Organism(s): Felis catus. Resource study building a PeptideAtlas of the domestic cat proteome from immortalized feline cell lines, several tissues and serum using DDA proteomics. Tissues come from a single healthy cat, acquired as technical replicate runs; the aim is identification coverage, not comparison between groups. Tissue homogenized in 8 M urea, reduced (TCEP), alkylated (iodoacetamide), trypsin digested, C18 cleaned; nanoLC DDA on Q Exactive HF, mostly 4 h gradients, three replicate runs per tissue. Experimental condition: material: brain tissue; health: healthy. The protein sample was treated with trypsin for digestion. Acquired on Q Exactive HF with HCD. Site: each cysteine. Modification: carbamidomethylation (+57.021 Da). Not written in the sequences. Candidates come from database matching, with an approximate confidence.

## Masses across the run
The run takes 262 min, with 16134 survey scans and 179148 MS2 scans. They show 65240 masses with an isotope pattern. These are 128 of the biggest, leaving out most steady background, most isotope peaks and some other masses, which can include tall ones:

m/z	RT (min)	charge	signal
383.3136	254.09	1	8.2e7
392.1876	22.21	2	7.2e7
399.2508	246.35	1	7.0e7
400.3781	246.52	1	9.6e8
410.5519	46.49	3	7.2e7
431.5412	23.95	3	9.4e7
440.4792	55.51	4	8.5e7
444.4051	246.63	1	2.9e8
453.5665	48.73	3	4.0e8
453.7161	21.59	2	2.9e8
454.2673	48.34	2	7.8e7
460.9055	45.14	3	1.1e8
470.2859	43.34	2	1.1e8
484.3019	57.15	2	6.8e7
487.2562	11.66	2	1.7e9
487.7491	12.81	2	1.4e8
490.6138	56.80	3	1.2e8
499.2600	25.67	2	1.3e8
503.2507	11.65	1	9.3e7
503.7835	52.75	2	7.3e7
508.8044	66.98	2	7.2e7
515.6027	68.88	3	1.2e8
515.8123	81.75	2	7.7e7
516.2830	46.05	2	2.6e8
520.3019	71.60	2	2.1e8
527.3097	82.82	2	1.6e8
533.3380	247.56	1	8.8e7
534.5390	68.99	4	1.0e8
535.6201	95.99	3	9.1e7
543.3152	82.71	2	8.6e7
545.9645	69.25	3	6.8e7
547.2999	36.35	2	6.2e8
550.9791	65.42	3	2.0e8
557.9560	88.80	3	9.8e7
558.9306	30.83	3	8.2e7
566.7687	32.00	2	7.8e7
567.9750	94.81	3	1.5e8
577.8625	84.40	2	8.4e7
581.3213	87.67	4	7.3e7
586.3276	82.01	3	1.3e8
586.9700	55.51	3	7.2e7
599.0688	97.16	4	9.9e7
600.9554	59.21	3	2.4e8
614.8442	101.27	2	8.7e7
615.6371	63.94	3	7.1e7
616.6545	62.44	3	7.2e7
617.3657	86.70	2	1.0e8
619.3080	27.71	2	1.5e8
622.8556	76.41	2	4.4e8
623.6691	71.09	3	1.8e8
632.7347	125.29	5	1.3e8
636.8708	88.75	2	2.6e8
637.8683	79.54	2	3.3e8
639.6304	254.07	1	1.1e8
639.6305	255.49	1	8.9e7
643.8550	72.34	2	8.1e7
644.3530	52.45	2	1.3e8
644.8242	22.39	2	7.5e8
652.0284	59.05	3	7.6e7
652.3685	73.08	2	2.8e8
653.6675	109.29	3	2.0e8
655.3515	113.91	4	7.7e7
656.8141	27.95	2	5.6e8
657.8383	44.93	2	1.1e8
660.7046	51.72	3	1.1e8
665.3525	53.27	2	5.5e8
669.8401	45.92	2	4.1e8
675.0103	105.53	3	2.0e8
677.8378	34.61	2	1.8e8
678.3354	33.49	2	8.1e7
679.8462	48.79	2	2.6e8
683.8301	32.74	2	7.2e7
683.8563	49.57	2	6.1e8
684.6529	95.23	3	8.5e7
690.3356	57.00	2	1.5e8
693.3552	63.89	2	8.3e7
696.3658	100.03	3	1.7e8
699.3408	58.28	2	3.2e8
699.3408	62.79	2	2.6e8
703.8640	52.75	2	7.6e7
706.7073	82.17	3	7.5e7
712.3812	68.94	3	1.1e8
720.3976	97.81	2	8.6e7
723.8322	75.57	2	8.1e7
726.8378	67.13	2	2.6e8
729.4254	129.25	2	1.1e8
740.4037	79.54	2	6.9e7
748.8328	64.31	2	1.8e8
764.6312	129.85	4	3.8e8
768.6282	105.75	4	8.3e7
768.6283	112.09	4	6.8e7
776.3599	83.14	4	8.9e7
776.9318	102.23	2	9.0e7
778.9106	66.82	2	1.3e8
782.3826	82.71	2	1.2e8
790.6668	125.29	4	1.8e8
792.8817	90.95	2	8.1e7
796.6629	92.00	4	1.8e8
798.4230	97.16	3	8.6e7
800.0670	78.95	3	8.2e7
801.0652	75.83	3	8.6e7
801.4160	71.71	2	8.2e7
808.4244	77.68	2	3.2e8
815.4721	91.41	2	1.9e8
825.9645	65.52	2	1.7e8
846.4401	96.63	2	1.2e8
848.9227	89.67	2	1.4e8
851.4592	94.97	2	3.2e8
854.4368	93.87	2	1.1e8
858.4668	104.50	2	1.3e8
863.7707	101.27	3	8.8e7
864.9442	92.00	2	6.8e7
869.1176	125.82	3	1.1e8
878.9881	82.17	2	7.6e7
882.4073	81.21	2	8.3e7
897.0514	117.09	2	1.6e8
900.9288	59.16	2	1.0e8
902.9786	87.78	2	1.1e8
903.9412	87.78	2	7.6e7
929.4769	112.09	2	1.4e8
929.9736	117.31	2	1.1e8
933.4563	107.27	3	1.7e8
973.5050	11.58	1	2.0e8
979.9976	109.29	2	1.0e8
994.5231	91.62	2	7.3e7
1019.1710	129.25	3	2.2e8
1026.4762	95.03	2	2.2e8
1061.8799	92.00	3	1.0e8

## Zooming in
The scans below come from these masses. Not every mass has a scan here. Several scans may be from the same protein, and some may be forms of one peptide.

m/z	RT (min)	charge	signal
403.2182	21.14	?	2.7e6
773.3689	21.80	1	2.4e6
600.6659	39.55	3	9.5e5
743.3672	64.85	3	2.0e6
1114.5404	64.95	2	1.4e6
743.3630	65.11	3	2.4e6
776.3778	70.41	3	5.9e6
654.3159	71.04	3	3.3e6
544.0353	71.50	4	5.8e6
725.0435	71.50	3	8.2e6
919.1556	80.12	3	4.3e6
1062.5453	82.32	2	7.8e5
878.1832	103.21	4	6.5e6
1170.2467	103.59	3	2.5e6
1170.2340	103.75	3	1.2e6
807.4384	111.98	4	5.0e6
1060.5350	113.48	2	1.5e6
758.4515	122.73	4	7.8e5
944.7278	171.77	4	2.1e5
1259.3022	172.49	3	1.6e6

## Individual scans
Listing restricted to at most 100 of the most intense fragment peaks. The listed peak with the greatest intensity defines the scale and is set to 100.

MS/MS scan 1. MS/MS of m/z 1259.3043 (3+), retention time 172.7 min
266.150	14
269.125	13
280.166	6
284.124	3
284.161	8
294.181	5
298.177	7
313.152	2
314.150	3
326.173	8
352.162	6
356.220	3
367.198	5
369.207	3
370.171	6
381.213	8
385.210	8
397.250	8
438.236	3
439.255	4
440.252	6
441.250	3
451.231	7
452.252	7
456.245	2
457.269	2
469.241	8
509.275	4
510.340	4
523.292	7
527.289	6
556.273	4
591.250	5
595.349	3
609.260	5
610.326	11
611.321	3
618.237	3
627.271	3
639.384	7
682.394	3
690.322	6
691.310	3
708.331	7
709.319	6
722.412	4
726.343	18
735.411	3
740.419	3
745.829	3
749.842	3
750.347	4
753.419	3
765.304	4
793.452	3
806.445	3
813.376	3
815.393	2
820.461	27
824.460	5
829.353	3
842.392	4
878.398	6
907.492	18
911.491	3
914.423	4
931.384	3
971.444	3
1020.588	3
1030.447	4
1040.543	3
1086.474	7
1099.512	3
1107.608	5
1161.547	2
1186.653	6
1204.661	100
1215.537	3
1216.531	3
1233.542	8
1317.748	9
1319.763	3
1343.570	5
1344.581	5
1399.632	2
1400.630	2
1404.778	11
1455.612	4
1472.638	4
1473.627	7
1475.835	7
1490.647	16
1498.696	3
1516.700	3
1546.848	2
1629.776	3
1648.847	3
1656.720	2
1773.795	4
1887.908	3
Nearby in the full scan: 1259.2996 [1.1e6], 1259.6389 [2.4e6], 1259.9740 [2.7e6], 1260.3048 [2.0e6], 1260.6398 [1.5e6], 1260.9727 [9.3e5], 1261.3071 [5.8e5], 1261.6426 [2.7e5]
Call: EQPGNTVSTGQEDFPSVLLETAASLPSLSPLSAASFK
Certainty: 99%
From: Reticulon (RTN4, A0ABI7VS56)
Identified fragments: y12 at 1204.661, y8 at 820.461, b7 at 726.343, y9 at 907.492, b14 at 1490.647, int(PSV-H2O) at 266.150, int(PGN) at 269.125, y14 at 1404.778, y6 at 610.326, y13 at 1317.748, int(SLPS) at 385.210, int(PSV) at 284.161, int(PGNTV) at 469.241, y3 at 381.213, y4 at 452.252, b7-H2O at 708.331, y15 at 1475.835, int(SLP) at 298.177, b14-NH3 at 1473.627, y5 at 523.292, int(SLP-H2O) at 280.166, y12-H2O at 1186.653, b7-NH3 at 709.319, int(PLSAA) at 440.252, int(PGNT) at 370.171, b13 13C at 1344.581, b6-H2O at 609.260, b13 at 1343.570, y11 at 1107.608, y17 2+ at 824.460, y2 at 294.181, b14-H2O at 1472.638, b17 at 1773.795, int(PGNTVS) at 556.273, b9 at 914.423, y10 at 1020.588, b8 at 813.376, b6 at 627.271, b10 at 971.444, int(LLE) at 356.220, int(PSLSPL) at 595.349, b11 at 1099.512, int(LLET) at 457.269, b16-H2O at 1656.720, y16 at 1546.848

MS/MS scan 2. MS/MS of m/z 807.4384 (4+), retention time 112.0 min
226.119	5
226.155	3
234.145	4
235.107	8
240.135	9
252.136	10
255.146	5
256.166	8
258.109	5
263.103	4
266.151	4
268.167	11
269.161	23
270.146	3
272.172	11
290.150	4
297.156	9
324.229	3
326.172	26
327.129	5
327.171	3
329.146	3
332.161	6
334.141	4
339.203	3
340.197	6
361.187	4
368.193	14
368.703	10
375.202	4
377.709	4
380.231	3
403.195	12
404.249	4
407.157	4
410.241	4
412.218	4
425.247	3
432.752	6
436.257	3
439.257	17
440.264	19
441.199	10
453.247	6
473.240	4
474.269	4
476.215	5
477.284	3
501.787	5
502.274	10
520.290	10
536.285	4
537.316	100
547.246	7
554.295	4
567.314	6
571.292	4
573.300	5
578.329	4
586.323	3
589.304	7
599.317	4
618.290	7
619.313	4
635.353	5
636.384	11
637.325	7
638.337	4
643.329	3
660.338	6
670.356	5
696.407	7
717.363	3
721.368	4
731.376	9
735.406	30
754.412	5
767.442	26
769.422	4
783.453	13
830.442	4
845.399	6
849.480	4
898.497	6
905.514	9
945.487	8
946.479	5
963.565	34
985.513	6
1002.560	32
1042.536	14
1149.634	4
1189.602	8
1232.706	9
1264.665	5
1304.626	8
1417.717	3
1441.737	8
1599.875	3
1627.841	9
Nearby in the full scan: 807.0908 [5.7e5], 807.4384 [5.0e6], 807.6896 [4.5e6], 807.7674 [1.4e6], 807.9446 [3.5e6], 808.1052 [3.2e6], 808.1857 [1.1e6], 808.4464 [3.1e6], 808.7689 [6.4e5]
Call: KPAAGLSAAPVPTAPAAGAPLLDFGSDFVPPAPR
Certainty: 99%
From: Reticulon (RTN4, A0ABI7VS56)
Identified fragments: y5 at 537.316, b11 at 963.565, b9 at 767.442, y5 2+ at 269.161, y4 at 440.264, int(PLLD) at 439.257, int(PAAGA) at 368.193, y10 at 1042.536, y7 at 783.453, y6 at 636.384, y2 at 272.172, int(APV) at 268.167, int(PTA-H2O) at 252.136, y5-NH3 at 520.290, y15 at 1627.841, int(PAA) at 240.135, b14 at 1232.706, int(PAAG) at 297.156, b21 2+ at 905.514, int(DF-CO) at 235.107, y11 at 1189.602, y12 at 1304.626, b8 at 696.407, y9 at 985.513, b8-NH3 2+ at 340.197, b10 2+ at 432.752, int(GAP) at 226.119, y2-NH3 at 255.146, int(PPA) at 266.151, int(DF) at 263.103, int(PAAGL) at 410.241, int(DFGS) at 407.157, b5 at 425.247, int(PTA) at 270.146, b2 at 226.155, int(PLL) at 324.229, int(PLLDF) at 586.323, int(AAPV) at 339.203, y13 at 1417.717, b19 at 1599.875

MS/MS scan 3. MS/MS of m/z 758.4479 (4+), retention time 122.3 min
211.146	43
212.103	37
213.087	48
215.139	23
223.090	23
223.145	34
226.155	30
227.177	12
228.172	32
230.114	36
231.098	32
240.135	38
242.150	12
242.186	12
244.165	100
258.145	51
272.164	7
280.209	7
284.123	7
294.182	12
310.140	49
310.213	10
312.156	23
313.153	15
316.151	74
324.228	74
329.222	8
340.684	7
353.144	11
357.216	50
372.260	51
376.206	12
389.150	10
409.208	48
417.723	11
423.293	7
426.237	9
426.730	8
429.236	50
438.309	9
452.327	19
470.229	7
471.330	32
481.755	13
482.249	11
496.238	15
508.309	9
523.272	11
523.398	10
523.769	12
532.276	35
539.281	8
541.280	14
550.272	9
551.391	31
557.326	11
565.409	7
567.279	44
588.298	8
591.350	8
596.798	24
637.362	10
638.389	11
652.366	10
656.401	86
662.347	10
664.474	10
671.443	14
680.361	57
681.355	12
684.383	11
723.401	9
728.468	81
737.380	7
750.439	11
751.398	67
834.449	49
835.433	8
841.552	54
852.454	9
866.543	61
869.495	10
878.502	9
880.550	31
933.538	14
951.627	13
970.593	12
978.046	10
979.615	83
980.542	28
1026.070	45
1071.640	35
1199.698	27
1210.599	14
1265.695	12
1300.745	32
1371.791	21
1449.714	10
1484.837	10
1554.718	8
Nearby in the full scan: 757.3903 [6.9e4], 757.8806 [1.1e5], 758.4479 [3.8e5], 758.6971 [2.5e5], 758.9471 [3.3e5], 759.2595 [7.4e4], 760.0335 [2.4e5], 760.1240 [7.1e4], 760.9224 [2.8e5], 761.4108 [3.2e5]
Call: SDILKVPLLPPDVSALATQTEIGSIVKPK as its M+1 isotope
Certainty: 99%
From: Reticulon (RTN4, A0ABI7VS56)
Identified fragments: y2 at 244.165, b6 at 656.401, b9 at 979.615, y7 at 728.468, b3 at 316.151, int(PLL) at 324.228, b8 at 866.543, y8 at 841.552, int(VSA) at 258.145, y3 at 372.260, int(ALAT) at 357.216, b4 at 429.236, int(PPD) at 310.140, int(PPDV) at 409.208, y20 2+ at 1026.070, int(PPDVSA) at 567.279, int(VSA-H2O) at 240.135, y10 at 1071.640, y12 at 1300.745, y4 at 471.330, y2-H2O at 226.155, y11 at 1199.698, int(PDV) at 312.156, y13 at 1371.791, int(PPDVS) at 496.238, y6 at 671.443, a9 at 951.627, y9 at 970.593, b5 at 557.326, b6-H2O at 638.389, y20 3+ at 684.383, int(VPL) at 310.213, int(LKVP) at 438.309, y11-H2O 2+ at 591.350, int(VPLL) at 423.293

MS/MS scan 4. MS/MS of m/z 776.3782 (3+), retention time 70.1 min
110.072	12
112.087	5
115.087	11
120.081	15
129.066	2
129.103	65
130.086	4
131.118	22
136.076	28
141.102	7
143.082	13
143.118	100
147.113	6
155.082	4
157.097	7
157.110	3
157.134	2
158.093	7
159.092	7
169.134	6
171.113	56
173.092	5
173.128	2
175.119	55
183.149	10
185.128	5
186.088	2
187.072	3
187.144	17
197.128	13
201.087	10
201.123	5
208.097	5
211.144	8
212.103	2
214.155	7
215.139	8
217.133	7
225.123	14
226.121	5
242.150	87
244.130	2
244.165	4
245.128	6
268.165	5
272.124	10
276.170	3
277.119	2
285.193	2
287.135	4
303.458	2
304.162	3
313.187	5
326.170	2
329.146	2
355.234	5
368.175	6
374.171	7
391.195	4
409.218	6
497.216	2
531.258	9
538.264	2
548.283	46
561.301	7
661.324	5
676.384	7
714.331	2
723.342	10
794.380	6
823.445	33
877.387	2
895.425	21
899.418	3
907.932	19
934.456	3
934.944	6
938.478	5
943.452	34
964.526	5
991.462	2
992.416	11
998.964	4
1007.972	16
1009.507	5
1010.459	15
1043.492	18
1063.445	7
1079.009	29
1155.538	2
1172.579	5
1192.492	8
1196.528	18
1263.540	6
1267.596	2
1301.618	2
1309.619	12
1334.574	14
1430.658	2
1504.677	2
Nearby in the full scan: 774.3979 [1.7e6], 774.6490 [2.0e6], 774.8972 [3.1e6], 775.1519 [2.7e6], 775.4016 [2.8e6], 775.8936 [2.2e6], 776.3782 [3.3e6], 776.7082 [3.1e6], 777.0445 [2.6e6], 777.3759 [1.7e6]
Call: GIAAEAPMREEYADFKPFER
Certainty: 99%
From: Reticulon (RTN4, A0ABI7VS56)
Identified fragments: a2 at 143.118, b3 at 242.150, b2 at 171.113, y1 at 175.119, y4 at 548.283, y15 2+ at 943.452, y6 at 823.445, y18 2+ at 1079.009, immonium Y at 136.076, y14 2+ at 907.932, y17 2+ at 1043.492, y16 2+ at 1007.972, immonium F at 120.081, int(AA) at 143.082, int(AA-CO) at 115.087, int(AE) at 201.087, int(AAE) at 272.124, y4-NH3 at 531.258, y5 at 676.384, y1-NH3 at 158.093, int(PF-CO) at 217.133, a3 at 214.155, int(PFE) at 374.171, int(PF) at 245.128, y15-NH3 2+ at 934.944, immonium R-NH3 at 112.087, y9 at 1172.579, y7 at 938.478, y8 at 1009.507, y3 2+ at 226.121, int(IA) at 185.128, int(AE-CO) at 173.092, b4 at 313.187, int(DFK) at 391.195, y2-NH3 at 287.135, y16-H2O 2+ at 998.964, int(AD) at 187.072, y1-H2O at 157.110, int(FK) at 276.170, y2 at 304.162, y14-NH3 2+ at 899.418, y10 at 1301.618, y11 at 1430.658, b14 at 1504.677, int(FE) at 277.119, int(IA-CO) at 157.134, a4 at 285.193, b11 at 1155.538
Probably co-isolated: LQIWDTAGQESFR (2+), giving b3 at 355.234, y3 at 409.218, y4 at 538.264, y6 at 723.342, y7 at 794.380, y8 at 895.425, y9 at 1010.459, y10 at 1196.528, y11 at 1309.619

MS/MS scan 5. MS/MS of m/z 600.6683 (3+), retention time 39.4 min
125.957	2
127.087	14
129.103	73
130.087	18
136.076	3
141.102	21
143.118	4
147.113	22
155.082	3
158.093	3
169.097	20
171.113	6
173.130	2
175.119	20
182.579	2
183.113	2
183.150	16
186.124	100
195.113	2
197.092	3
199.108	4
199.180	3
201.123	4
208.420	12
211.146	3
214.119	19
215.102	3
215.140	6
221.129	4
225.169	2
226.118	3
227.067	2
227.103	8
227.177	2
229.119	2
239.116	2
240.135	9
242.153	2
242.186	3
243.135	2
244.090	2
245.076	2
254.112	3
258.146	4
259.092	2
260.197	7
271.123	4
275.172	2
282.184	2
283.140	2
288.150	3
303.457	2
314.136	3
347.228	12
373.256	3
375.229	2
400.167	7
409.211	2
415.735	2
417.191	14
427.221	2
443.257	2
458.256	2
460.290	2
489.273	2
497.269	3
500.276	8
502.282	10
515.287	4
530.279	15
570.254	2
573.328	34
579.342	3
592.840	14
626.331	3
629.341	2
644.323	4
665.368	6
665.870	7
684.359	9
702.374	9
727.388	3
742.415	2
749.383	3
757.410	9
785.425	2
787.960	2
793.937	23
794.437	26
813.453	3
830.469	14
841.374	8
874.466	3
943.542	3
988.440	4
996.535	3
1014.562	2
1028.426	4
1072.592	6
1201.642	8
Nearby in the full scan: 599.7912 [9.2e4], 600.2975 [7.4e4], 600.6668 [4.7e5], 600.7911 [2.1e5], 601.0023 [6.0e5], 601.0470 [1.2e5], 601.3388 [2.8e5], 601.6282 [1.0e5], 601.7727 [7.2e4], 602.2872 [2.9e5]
Call: NVSGIKEEIKEPESIK
Certainty: 99%
From: Reticulon (RTN4, A0ABI7VS56)
Identified fragments: a2 at 186.124, y1-H2O at 129.103, y5 at 573.328, y14 2+ 13C at 794.437, y14 2+ at 793.937, y1 at 147.113, b2 at 214.119, y1-NH3 at 130.087, y7 at 830.469, y3 at 347.228, y6 at 702.374, y6-H2O at 684.359, int(SGI-H2O) at 240.135, int(IKEE) at 500.276, y10 at 1201.642, y2 at 260.197, y11 2+ 13C at 665.870, y9 at 1072.592, y11 2+ at 665.368, int(SGI) at 258.146, b2-NH3 at 197.092, int(PES) at 314.136, b13 2+ at 727.388, y2-H2O at 242.186, y8 at 943.542, int(PESI) at 427.221, y7 2+ at 415.735, b3-H2O at 283.140, y14-NH3 2+ at 785.425, y4-H2O at 458.256

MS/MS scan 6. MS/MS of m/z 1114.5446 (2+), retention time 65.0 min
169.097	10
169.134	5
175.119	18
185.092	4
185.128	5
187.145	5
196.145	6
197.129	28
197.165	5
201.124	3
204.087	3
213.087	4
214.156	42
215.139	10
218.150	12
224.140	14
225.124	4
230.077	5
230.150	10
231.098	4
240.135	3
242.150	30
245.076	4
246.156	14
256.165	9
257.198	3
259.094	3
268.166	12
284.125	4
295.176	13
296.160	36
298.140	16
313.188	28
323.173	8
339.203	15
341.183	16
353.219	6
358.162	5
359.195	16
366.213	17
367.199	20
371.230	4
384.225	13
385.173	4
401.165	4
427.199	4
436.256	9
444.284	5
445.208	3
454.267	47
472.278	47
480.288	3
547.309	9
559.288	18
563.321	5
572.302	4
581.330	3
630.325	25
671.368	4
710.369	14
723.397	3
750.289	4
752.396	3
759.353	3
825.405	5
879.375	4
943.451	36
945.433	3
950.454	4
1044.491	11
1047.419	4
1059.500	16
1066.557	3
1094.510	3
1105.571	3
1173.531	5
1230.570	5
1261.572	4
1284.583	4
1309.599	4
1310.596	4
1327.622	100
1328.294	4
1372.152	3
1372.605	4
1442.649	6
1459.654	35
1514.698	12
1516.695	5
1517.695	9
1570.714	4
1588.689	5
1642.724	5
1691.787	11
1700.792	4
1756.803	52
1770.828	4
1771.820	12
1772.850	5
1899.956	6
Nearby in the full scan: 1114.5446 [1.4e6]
Call: ETKLPAEPTSDFSDYSEIAK
Certainty: 99%
From: Reticulon (RTN4, A0ABI7VS56)
Identified fragments: y16 at 1756.803, b4-H2O at 454.267, b4 at 472.278, y13 at 1459.654, b3 at 359.195, int(PAE) at 298.140, y9 at 1059.500, b3-H2O at 341.183, y6 at 710.369, y2 at 218.150, y5 at 547.309, y13-NH3 at 1442.649, y15-NH3 at 1642.724, y14 at 1588.689, y7 at 825.405, a4 at 444.284, int(PTSD) at 401.165, y11 at 1261.572, b2 at 231.098, b2-H2O at 213.087, y14-H2O at 1570.714, y2-NH3 at 201.124, b7-NH3 at 752.396

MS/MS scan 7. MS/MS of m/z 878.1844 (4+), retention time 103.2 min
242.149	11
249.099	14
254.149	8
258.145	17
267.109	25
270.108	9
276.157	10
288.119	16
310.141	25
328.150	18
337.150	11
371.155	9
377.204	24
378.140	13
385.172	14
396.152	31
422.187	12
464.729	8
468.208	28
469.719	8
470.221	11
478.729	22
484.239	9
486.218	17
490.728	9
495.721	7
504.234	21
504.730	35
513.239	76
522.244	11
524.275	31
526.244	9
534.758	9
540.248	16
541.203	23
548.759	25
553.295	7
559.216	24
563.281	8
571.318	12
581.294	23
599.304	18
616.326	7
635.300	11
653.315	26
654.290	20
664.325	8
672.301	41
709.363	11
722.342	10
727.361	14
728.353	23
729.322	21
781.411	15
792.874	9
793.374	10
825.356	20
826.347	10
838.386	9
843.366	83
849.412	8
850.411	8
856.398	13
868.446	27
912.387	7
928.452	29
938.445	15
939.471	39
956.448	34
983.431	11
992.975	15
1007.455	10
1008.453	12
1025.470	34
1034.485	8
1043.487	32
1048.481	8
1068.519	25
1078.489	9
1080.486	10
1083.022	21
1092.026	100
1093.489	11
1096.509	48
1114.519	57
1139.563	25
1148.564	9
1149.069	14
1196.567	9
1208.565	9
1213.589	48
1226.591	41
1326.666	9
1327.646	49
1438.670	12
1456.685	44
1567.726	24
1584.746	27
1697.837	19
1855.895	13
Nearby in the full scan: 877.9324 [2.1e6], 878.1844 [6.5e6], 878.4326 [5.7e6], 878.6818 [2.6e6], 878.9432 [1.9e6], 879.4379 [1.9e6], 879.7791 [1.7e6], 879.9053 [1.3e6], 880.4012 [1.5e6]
Call: EHEYLGNLSAVLPTEGTLQETSAEASKEFTEK as its M+1 isotope
Certainty: 99%
From: Reticulon (RTN4, A0ABI7VS56)
Identified fragments: y20 2+ at 1092.026, b7 at 843.366, b9-H2O 2+ at 513.239, b10 at 1114.519, y12 at 1327.646, b10-H2O at 1096.509, b11 at 1213.589, y13 at 1456.685, b5 at 672.301, y11 at 1226.591, b9-H2O at 1025.470, b8 at 956.448, b9 at 1043.487, b3 at 396.152, y4 at 524.275, y17 2+ at 928.452, y7 at 868.446, y14 at 1584.746, y5 at 653.315, b10-H2O 2+ at 548.759, y10 at 1139.563, int(PTE-H2O) at 310.141, b2 at 267.109, y9 at 1068.519, b4 at 559.216, y3 at 377.204, y14-NH3 at 1567.726, b4-H2O at 541.203, y20 3+ at 728.353, b8 2+ at 478.729, b6 at 729.322, b20-NH3 2+ at 1083.022, b7-H2O at 825.356, b5-H2O at 654.290, y15 at 1697.837, int(PTEGTL) at 599.304, int(PTE) at 328.150, y2-H2O at 258.145, int(PTEGT) at 486.218, int(TEG) at 288.119, y6 at 781.411, b8-H2O at 938.445, y18 2+ at 992.975, int(PTEG) at 385.172, b2-H2O at 249.099, y21 2+ 13C at 1149.069, y17 at 1855.895, b3-H2O at 378.140, y13-H2O at 1438.670, b7 2+ at 422.187, b9 2+ at 522.244, int(LQ) at 242.149, b8-H2O 2+ 13C at 470.221, y5-H2O at 635.300, y2 at 276.157, b7-NH3 at 826.347, y14 2+ 13C at 793.374, b11-NH3 at 1196.567, y21 2+ at 1148.564, y14 2+ at 792.874, int(TEG-H2O) at 270.108, b12 at 1326.666, y15 2+ at 849.412, y19-H2O 2+ at 1034.485, y12 2+ at 664.325, b8-H2O 2+ at 469.719

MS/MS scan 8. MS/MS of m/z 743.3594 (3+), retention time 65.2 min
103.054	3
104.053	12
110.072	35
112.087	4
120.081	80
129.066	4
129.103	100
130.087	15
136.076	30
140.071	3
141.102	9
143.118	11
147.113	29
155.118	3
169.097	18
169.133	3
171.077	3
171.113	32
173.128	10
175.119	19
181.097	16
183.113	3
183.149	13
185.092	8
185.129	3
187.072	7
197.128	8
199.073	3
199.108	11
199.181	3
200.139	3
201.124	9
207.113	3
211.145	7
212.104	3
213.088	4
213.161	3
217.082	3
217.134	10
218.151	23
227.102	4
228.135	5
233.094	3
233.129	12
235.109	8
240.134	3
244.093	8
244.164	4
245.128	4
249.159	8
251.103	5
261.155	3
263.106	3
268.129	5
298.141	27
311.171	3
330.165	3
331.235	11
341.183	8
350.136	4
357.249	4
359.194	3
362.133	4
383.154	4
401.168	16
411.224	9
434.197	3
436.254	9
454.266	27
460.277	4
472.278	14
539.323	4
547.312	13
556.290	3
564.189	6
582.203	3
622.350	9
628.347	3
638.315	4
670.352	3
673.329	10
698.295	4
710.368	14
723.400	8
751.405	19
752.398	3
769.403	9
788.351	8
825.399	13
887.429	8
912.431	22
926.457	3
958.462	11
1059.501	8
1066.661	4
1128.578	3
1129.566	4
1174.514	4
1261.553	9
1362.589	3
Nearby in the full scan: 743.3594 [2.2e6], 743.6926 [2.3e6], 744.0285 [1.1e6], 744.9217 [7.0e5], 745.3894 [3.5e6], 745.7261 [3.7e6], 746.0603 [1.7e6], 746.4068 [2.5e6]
The same neutral mass as scan 6, at another charge and at about the same time. Shared peaks include that scan's b3, b4, y2, y5, y6, y7, y9 and y11.
Call: ETKLPAEPTSDFSDYSEIAK
Certainty: 99%
From: Reticulon (RTN4, A0ABI7VS56)
Identified fragments: y1-H2O at 129.103, immonium F at 120.081, immonium Y at 136.076, y1 at 147.113, b4-H2O at 454.266, int(PAE) at 298.141, y2 at 218.151, y8 at 912.431, b7-H2O at 751.405, int(PTSD) at 401.168, y1-NH3 at 130.087, y6 at 710.368, b4 at 472.278, y5 at 547.312, y7 at 825.399, y3 at 331.235, b6-H2O at 622.350, y2-NH3 at 201.124, y11 at 1261.553, int(LPAE) at 411.224, b7 at 769.403, y9 at 1059.501, b3-H2O at 341.183, y10 at 1174.514, int(SDF) at 350.136, b2-H2O at 213.088, y4 at 460.277, int(SEI) at 330.165, b3 at 359.194, y2-H2O at 200.139, y12 at 1362.589

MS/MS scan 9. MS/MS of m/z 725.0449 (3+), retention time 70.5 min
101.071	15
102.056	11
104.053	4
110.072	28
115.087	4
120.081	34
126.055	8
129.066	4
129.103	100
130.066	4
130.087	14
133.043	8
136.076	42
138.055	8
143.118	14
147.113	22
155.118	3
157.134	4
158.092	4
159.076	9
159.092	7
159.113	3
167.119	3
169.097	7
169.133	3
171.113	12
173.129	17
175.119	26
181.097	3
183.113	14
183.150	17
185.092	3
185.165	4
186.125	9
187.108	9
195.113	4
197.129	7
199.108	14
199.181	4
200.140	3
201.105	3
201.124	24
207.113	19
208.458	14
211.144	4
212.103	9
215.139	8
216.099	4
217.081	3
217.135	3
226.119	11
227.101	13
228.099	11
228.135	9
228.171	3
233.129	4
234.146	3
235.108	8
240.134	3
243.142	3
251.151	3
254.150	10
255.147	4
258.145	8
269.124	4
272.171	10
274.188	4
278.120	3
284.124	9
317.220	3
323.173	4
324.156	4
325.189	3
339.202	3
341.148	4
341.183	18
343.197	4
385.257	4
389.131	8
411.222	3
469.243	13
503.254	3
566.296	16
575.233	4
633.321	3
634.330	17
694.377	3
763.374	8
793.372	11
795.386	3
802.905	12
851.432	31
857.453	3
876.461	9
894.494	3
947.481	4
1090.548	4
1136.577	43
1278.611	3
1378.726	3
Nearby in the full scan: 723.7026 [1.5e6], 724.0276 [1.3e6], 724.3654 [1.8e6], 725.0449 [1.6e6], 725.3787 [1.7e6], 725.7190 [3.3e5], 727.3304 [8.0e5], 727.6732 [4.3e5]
Call: LSASLPPEGGKPYLESFQPR
Certainty: 99%
From: Reticulon (RTN4, A0ABI7VS56)
Identified fragments: y9 at 1136.577, immonium Y at 136.076, immonium F at 120.081, y15 2+ at 851.432, y1 at 175.119, b2 at 201.124, b4-H2O at 341.183, a2 at 173.129, y5 at 634.330, int(PPEGGK) at 566.296, immonium Q at 101.071, b2-H2O at 183.113, int(PEGGK) at 469.243, y14 2+ at 802.905, immonium E at 102.056, b3-H2O at 254.150, y2 at 272.171, y7 at 876.461, int(PEG) at 284.124, y6 at 763.374, int(PPE) at 324.156, y2-NH3 at 255.147, int(PEGG) at 341.148, y1-NH3 at 158.092, y12 at 1378.726, int(PYLE) at 503.254
Probably co-isolated: VKDLVTVYVDAVK (2+), giving y1 at 147.113, b2 at 228.171, y3 at 317.220, b3 at 343.197, y6 at 694.377, y8 at 894.494

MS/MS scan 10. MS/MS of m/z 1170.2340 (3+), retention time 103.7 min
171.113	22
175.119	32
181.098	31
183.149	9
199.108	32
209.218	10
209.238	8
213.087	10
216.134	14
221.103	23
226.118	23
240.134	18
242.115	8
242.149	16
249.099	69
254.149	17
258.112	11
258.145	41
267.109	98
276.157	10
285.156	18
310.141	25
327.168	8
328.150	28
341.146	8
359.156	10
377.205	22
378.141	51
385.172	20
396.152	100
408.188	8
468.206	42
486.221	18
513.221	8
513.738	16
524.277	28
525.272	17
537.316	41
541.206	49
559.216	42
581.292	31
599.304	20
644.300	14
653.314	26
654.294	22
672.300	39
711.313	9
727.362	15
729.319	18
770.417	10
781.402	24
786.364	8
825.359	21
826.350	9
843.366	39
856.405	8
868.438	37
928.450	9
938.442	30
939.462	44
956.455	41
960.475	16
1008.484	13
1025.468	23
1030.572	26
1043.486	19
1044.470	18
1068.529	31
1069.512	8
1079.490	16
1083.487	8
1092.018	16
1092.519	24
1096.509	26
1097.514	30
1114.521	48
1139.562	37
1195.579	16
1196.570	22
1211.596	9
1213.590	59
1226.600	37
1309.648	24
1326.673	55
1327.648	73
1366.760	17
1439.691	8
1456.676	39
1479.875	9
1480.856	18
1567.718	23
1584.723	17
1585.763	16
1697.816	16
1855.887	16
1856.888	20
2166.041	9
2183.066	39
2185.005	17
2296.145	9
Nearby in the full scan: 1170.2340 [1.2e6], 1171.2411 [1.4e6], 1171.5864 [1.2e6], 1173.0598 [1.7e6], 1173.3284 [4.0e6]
Call: EHEYLGNLSAVLPTEGTLQETSAEASKEFTEK
Certainty: 99%
From: Reticulon (RTN4, A0ABI7VS56)
Identified fragments: b3 at 396.152, b2 at 267.109, y12 at 1327.648, b2-H2O at 249.099, b11 at 1213.590, b12 at 1326.673, b3-H2O at 378.141, b4-H2O at 541.206, b10 at 1114.521, y8 at 939.462, b4 at 559.216, b8 at 956.455, y2-H2O at 258.145, y20 at 2183.066, b5 at 672.300, b7 at 843.366, y13 at 1456.676, y10 at 1139.562, y7 at 868.438, y11 at 1226.600, int(PT) at 199.108, y9 at 1068.529, int(PT-H2O) at 181.098, b8-H2O at 938.442, b10-H2O 13C at 1097.514, y4 at 524.277, int(PTE) at 328.150, y5 at 653.314, b10-H2O at 1096.509, int(PTE-H2O) at 310.141, y6 at 781.402, y20 2+ 13C at 1092.519, b12-NH3 at 1309.648, y14-NH3 at 1567.718, b9-H2O at 1025.468, y3 at 377.205, b5-H2O at 654.294, int(LG) at 171.113, b11-NH3 at 1196.570, b7-H2O at 825.359, int(PTEG) at 385.172, y17 13C at 1856.888, int(PTEGTL) at 599.304, b9 at 1043.486, b6 at 729.319, int(PTEGT) at 486.221, int(LGN) at 285.156, y14 at 1584.723, y17 at 1855.887, y15 at 1697.816, b9-NH3 2+ at 513.738, y20 2+ at 1092.018, b11-H2O at 1195.579, int(LQ) at 242.149, int(SK) at 216.134, y2 at 276.157, int(QET) at 359.156, b7-NH3 at 826.350, y17 2+ at 928.450, y20-NH3 at 2166.041, b6-H2O at 711.313, y21 at 2296.145, y20-NH3 2+ at 1083.487, int(QET-H2O) at 341.146

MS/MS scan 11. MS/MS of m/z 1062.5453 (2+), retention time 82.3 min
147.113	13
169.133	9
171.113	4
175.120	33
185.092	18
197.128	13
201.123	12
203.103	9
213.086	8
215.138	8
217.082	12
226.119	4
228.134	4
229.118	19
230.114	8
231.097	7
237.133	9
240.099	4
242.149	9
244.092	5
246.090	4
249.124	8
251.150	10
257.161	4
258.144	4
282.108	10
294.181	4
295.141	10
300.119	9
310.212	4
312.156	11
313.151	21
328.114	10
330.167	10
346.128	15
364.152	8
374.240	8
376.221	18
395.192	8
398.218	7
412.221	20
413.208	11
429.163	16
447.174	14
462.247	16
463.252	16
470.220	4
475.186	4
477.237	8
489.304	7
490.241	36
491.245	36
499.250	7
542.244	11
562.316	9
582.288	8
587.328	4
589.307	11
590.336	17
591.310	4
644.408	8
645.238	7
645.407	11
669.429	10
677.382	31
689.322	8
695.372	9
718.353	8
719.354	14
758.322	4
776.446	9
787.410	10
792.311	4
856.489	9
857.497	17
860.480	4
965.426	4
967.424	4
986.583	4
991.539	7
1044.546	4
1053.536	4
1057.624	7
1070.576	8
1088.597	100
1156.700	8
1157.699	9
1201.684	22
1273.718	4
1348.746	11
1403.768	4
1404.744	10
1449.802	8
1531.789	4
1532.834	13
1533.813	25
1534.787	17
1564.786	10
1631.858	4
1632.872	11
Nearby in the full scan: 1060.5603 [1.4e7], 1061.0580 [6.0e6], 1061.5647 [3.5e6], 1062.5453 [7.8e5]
Call: LDTTEDTFLPSQVSTLTQK
Certainty: 99%
From: Reticulon (RTN4, A0ABI7VS56)
Identified fragments: y10 at 1088.597, y6 at 677.382, y11 at 1201.684, int(PSQ) at 313.151, int(PSQV) at 412.221, b2 at 229.118, y3 at 376.221, int(TED) at 346.128, int(DTTE) at 447.174, y1 at 147.113, a2 at 201.123, b5-H2O at 542.244, y12 at 1348.746, b3-H2O at 312.156, b4-H2O at 413.208, b3 at 330.167, int(TED-H2O) at 328.114, int(PSQ-H2O) at 295.141, y7 at 776.446, y10-H2O at 1070.576, int(DTFL) at 477.237, int(DTF) at 364.152, y13 at 1449.802, int(PSQVS) at 499.250, y9 at 991.539, y4 at 489.304, b7-H2O at 758.322, prec-H2O 2+ at 1053.536, y2-H2O at 257.161, y2-NH3 at 258.144

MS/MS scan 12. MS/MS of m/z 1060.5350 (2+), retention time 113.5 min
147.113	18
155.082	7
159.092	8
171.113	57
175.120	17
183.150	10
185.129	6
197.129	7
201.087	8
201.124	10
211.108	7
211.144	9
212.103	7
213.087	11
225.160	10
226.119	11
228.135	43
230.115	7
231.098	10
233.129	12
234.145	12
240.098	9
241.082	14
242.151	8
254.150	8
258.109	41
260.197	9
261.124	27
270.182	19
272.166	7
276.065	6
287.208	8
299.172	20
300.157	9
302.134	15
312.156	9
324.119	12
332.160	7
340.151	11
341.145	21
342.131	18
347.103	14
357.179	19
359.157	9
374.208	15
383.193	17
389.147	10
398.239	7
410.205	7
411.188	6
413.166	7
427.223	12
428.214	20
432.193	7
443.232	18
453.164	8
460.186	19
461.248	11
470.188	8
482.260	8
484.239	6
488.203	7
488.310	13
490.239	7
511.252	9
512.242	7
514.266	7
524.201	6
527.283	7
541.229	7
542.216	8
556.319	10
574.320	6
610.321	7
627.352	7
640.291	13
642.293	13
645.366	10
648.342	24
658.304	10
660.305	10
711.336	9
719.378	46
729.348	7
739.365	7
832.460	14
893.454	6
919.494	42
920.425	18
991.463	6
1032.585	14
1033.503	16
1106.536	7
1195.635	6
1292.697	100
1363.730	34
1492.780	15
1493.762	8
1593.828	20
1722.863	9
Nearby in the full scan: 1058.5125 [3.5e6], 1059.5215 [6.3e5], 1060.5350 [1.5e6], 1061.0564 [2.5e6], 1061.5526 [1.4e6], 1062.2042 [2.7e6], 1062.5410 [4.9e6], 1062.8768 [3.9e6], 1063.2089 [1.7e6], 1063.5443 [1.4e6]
Call: VAVQETEAPYISIACDLIK
Certainty: 99%
From: Reticulon (RTN4, A0ABI7VS56)
Identified fragments: y11 at 1292.697, b2 at 171.113, y6 at 719.378, y8 at 919.494, y12 at 1363.730, y5 at 648.342, int(QET-H2O) at 341.145, int(AVQE) at 428.214, y14 at 1593.828, int(AVQ) at 299.172, int(VQE) at 357.179, b3 at 270.182, int(IACD) at 460.186, y1 at 147.113, int(TEA) at 302.134, int(PYI) at 374.208, y13 at 1492.780, y9 at 1032.585, y7 at 832.460, int(ACD) at 347.103, y4 at 488.310, int(PYISIA) at 645.366, y2 at 260.197, int(QET) at 359.157, y15 at 1722.863, b5 at 527.283, b4 at 398.239, int(APY) at 332.160, b7-H2O at 739.365, b6-H2O at 610.321, int(SIAC) at 432.193, int(QETE) at 488.203, y10 at 1195.635

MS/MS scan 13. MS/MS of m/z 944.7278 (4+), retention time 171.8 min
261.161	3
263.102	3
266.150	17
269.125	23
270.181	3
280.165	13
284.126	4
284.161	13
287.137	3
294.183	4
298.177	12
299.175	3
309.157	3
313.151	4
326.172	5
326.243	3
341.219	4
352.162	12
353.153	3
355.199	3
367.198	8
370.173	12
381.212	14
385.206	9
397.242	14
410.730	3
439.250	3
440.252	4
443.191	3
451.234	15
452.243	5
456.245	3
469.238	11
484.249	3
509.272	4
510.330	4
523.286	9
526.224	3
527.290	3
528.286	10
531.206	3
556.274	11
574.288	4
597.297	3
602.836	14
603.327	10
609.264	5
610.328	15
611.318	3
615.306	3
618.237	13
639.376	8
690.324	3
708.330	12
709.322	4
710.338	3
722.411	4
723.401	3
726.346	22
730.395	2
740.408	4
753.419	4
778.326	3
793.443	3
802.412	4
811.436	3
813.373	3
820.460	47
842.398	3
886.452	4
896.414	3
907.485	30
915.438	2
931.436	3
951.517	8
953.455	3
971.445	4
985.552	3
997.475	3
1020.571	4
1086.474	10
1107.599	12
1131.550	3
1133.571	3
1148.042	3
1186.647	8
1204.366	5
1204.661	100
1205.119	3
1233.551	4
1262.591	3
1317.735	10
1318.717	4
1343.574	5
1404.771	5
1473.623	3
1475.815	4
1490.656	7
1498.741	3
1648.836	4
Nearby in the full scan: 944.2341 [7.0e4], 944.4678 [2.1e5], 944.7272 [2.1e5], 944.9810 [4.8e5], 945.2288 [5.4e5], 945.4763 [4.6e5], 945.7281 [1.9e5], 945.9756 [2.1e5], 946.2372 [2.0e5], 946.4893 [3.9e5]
Same neutral mass as scan 1, at another charge. The peaks in common include scan 1's y8, y9, y10, y11, y12, y13, y14 and y15.
Call: EQPGNTVSTGQEDFPSVLLETAASLPSLSPLSAASFK
Certainty: 99%
From: Reticulon (RTN4, A0ABI7VS56)
Identified fragments: y12 at 1204.661, y8 at 820.460, y9 at 907.485, int(PGN) at 269.125, b7 at 726.346, int(PSV-H2O) at 266.150, y6 at 610.328, y12 2+ at 602.836, y3 at 381.212, int(PSVL) at 397.242, int(SLP-H2O) at 280.165, int(PSV) at 284.161, int(PGNT) at 370.173, int(SLP) at 298.177, y11 at 1107.599, b7-H2O at 708.330, int(PGNTV) at 469.238, int(PGNTVS) at 556.274, y13 at 1317.735, y5 at 523.286, int(SLPS) at 385.206, y12-H2O at 1186.647, b14 at 1490.656, y14 at 1404.771, y4 at 452.243, b13 at 1343.574, b6-H2O at 609.264, y10 at 1020.571, int(PSVLL) at 510.330, b7-NH3 at 709.322, b10 at 971.445, y15 at 1475.815, y2 at 294.183, int(PLSAA) at 440.252, b14-NH3 at 1473.623, b8 at 813.373, b9-H2O at 896.414, y8 2+ at 410.730, int(DF) at 263.102, y7 at 723.401, b5 at 526.224, int(VLL) at 326.243, int(TGQ) at 287.137

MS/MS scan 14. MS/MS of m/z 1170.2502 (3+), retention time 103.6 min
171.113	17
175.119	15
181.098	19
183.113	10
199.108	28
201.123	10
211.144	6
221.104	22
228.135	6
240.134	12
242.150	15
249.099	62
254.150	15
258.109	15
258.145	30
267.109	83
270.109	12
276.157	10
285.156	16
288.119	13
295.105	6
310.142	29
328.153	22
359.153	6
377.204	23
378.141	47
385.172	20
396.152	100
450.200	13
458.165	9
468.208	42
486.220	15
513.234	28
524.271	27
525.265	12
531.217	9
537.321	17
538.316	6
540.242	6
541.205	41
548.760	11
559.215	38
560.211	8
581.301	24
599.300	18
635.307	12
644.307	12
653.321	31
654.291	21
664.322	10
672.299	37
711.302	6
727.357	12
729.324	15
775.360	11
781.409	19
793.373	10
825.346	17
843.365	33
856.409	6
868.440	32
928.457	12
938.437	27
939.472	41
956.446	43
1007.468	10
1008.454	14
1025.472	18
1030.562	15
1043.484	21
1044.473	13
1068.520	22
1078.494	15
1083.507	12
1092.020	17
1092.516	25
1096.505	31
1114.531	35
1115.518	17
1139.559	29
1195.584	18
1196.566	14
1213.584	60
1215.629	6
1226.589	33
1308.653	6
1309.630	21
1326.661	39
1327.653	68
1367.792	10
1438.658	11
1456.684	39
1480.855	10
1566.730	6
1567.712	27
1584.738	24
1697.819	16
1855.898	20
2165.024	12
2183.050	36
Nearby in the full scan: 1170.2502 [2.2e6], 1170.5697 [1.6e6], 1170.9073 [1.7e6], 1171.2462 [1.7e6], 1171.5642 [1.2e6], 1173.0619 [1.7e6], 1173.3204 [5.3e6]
Same precursor as scan 10 and at about the same time. Shared peaks include that scan's y12, y13, y14, y15, y17, y17 2+, y20 and y20 2+.
Call: EHEYLGNLSAVLPTEGTLQETSAEASKEFTEK
Certainty: 99%
From: Reticulon (RTN4, A0ABI7VS56)
Identified fragments: b3 at 396.152, b2 at 267.109, y12 at 1327.653, b2-H2O at 249.099, b11 at 1213.584, b3-H2O at 378.141, b8 at 956.446, y8 at 939.472, b4-H2O at 541.205, y13 at 1456.684, b12 at 1326.661, b4 at 559.215, b5 at 672.299, y20 at 2183.050, b10 at 1114.531, b7 at 843.365, y11 at 1226.589, y7 at 868.440, y5 at 653.321, b10-H2O at 1096.505, y2-H2O at 258.145, int(PTE-H2O) at 310.142, y10 at 1139.559, int(PT) at 199.108, b9-H2O 2+ at 513.234, b8-H2O at 938.437, y4 at 524.271, y14-NH3 at 1567.712, y20 2+ 13C at 1092.516, y14 at 1584.738, y3 at 377.204, y9 at 1068.520, int(PTE) at 328.153, b12-NH3 at 1309.630, b5-H2O at 654.291, b9 at 1043.484, int(PTEG) at 385.172, y17 at 1855.898, int(PT-H2O) at 181.098, y6 at 781.409, int(PTEGTL) at 599.300, b9-H2O at 1025.472, b11-H2O at 1195.584, b7-H2O at 825.346, int(LG) at 171.113, y20 2+ at 1092.020, y15 at 1697.819, int(LGN) at 285.156, int(QE) at 258.109, int(PTEGT) at 486.220, int(LQ) at 242.150, b6 at 729.324, b11-NH3 at 1196.566, int(TEG) at 288.119, y20-NH3 2+ at 1083.507, a5 at 644.307, int(TEG-H2O) at 270.109, y5-H2O at 635.307, b20-NH3 at 2165.024, y17 2+ at 928.457, y13-H2O at 1438.658, b10-H2O 2+ at 548.760, y2 at 276.157, int(LS-H2O) at 183.113, y12 2+ at 664.322, int(LS) at 201.123, a4 at 531.217, int(NL) at 228.135, b12-H2O at 1308.653, int(LP) at 211.144, b6-H2O at 711.302

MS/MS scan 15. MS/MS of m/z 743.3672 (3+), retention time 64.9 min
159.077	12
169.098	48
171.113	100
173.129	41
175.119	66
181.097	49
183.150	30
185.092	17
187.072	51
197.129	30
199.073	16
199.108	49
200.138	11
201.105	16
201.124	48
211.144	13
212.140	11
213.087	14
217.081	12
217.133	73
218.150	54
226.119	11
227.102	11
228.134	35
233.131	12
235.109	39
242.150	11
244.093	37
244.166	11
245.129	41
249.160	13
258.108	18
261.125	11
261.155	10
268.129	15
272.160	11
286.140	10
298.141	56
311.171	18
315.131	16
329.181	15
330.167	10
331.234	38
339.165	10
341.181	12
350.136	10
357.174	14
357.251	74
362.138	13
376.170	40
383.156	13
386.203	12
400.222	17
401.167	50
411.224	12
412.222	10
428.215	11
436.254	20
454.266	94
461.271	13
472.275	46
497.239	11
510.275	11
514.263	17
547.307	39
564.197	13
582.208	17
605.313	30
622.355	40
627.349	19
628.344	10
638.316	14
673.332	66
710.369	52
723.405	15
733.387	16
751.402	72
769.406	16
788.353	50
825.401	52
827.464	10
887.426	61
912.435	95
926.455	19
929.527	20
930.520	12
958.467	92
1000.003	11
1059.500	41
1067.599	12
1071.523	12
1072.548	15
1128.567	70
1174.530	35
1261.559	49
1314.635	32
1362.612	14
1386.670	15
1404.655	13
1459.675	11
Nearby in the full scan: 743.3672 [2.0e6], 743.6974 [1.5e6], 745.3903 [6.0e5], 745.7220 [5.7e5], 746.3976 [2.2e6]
The same neutral mass as scan 6, in a different charge state and at about the same time. Recurring here: scan 6's b4, y2, y5, y6, y7, y9, y11 and y13.
Call: ETKLPAEPTSDFSDYSEIAK
Certainty: 99%
From: Reticulon (RTN4, A0ABI7VS56)
Identified fragments: y8 at 912.435, b4-H2O at 454.266, b7-H2O at 751.402, int(PAE) at 298.141, y2 at 218.150, y6 at 710.369, y7 at 825.401, int(PTSD) at 401.167, y11 at 1261.559, y2-NH3 at 201.124, b4 at 472.275, y9 at 1059.500, b6-H2O at 622.355, y5 at 547.307, y3 at 331.234, y10 at 1174.530, b7 at 769.406, int(PTS-H2O) at 268.129, y12 at 1362.612, b2-H2O at 213.087, int(LPAE) at 411.224, b3-H2O at 341.181, y2-H2O at 200.138, y13 at 1459.675, int(PTS) at 286.140, int(SEI) at 330.167, int(SDF) at 350.136

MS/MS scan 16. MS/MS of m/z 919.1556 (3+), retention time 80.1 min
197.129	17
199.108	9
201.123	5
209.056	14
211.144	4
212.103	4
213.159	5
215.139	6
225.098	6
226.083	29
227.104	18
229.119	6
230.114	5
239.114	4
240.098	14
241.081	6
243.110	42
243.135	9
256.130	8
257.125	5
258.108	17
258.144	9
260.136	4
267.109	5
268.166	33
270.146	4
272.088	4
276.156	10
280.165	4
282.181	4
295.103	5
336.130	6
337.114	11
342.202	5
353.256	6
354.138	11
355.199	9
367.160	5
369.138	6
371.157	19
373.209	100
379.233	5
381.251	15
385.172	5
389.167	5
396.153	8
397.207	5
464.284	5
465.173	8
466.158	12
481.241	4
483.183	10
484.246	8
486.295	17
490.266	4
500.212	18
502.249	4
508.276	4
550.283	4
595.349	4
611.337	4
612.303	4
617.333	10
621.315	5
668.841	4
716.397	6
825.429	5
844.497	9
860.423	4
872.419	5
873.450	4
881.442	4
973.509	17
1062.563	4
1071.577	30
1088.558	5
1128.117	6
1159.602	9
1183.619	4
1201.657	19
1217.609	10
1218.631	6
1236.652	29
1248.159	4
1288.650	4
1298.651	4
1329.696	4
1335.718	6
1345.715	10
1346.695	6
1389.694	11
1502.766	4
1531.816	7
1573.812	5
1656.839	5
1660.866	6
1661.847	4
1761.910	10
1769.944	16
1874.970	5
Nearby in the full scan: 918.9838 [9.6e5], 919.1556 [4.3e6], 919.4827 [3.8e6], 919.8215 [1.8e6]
Call: NQQELPVALTESVKEEDKVMLPEK as its M+1 isotope
Certainty: 99%
From: Reticulon (RTN4, A0ABI7VS56)
Identified fragments: y3 at 373.209, b2 at 243.110, int(PVA) at 268.166, y19 2+ at 1071.577, b2-NH3 at 226.083, b4 at 500.212, int(PE) at 227.104, int(QE) at 258.108, y17 2+ at 973.509, int(PV) at 197.129, y4 at 486.295, int(LPVA) at 381.251, int(QE-H2O) at 240.098, b3-NH3 at 354.138, b4-NH3 at 483.183, y15 at 1761.910, y2 at 276.156, y5 at 617.333, y10 at 1217.609, y11 at 1345.715, int(PE-CO) at 199.108, y3-H2O at 355.199, int(EL) at 243.135, y2-H2O at 258.144, y7 at 844.497, y13 at 1531.816, y20 2+ at 1128.117, y6 at 716.397, y14 at 1660.866, b2-H2O at 225.098, int(LT) at 215.139, b15-NH3 2+ at 825.429, int(QE-CO) at 230.114, int(QQ) at 257.125, y16 at 1874.970, y9 at 1088.558, y15 2+ at 881.442, y19-H2O 2+ at 1062.563, y21-H2O 2+ at 1183.619, y22-NH3 2+ at 1248.159, int(LP) at 211.144

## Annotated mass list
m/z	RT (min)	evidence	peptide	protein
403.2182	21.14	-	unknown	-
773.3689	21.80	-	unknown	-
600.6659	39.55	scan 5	NVSGIKEEIKEPESIK	RTN4
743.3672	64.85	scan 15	ETKLPAEPTSDFSDYSEIAK	RTN4
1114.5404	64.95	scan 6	ETKLPAEPTSDFSDYSEIAK	RTN4
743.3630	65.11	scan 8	ETKLPAEPTSDFSDYSEIAK	RTN4
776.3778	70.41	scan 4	GIAAEAPMREEYADFKPFER	RTN4
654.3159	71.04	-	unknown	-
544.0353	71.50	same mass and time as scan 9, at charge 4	LSASLPPEGGKPYLESFQPR	RTN4
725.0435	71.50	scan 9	LSASLPPEGGKPYLESFQPR	RTN4
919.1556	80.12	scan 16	NQQELPVALTESVKEEDKVMLPEK as its M+1 isotope	RTN4
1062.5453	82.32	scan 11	LDTTEDTFLPSQVSTLTQK	RTN4
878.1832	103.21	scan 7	EHEYLGNLSAVLPTEGTLQETSAEASKEFTEK as its M+1 isotope	RTN4
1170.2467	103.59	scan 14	EHEYLGNLSAVLPTEGTLQETSAEASKEFTEK	RTN4
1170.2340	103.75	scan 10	EHEYLGNLSAVLPTEGTLQETSAEASKEFTEK	RTN4
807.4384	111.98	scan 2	KPAAGLSAAPVPTAPAAGAPLLDFGSDFVPPAPR	RTN4
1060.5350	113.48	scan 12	VAVQETEAPYISIACDLIK	RTN4
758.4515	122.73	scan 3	SDILKVPLLPPDVSALATQTEIGSIVKPK as its M+1 isotope	RTN4
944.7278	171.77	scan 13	EQPGNTVSTGQEDFPSVLLETAASLPSLSPLSAASFK	RTN4
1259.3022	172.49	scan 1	EQPGNTVSTGQEDFPSVLLETAASLPSLSPLSAASFK	RTN4

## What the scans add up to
- Scans 1, 2, 3, 4, 5, 6, 7, 8, 9, 10, 11, 12, 13, 14, 15 and 16: 11 peptides of Reticulon (RTN4, A0ABI7VS56). These scans cover residues 59-92, 213-281, 339-362, 371-390, 669-723, 788-826 and 941-969 of its 1190 residues.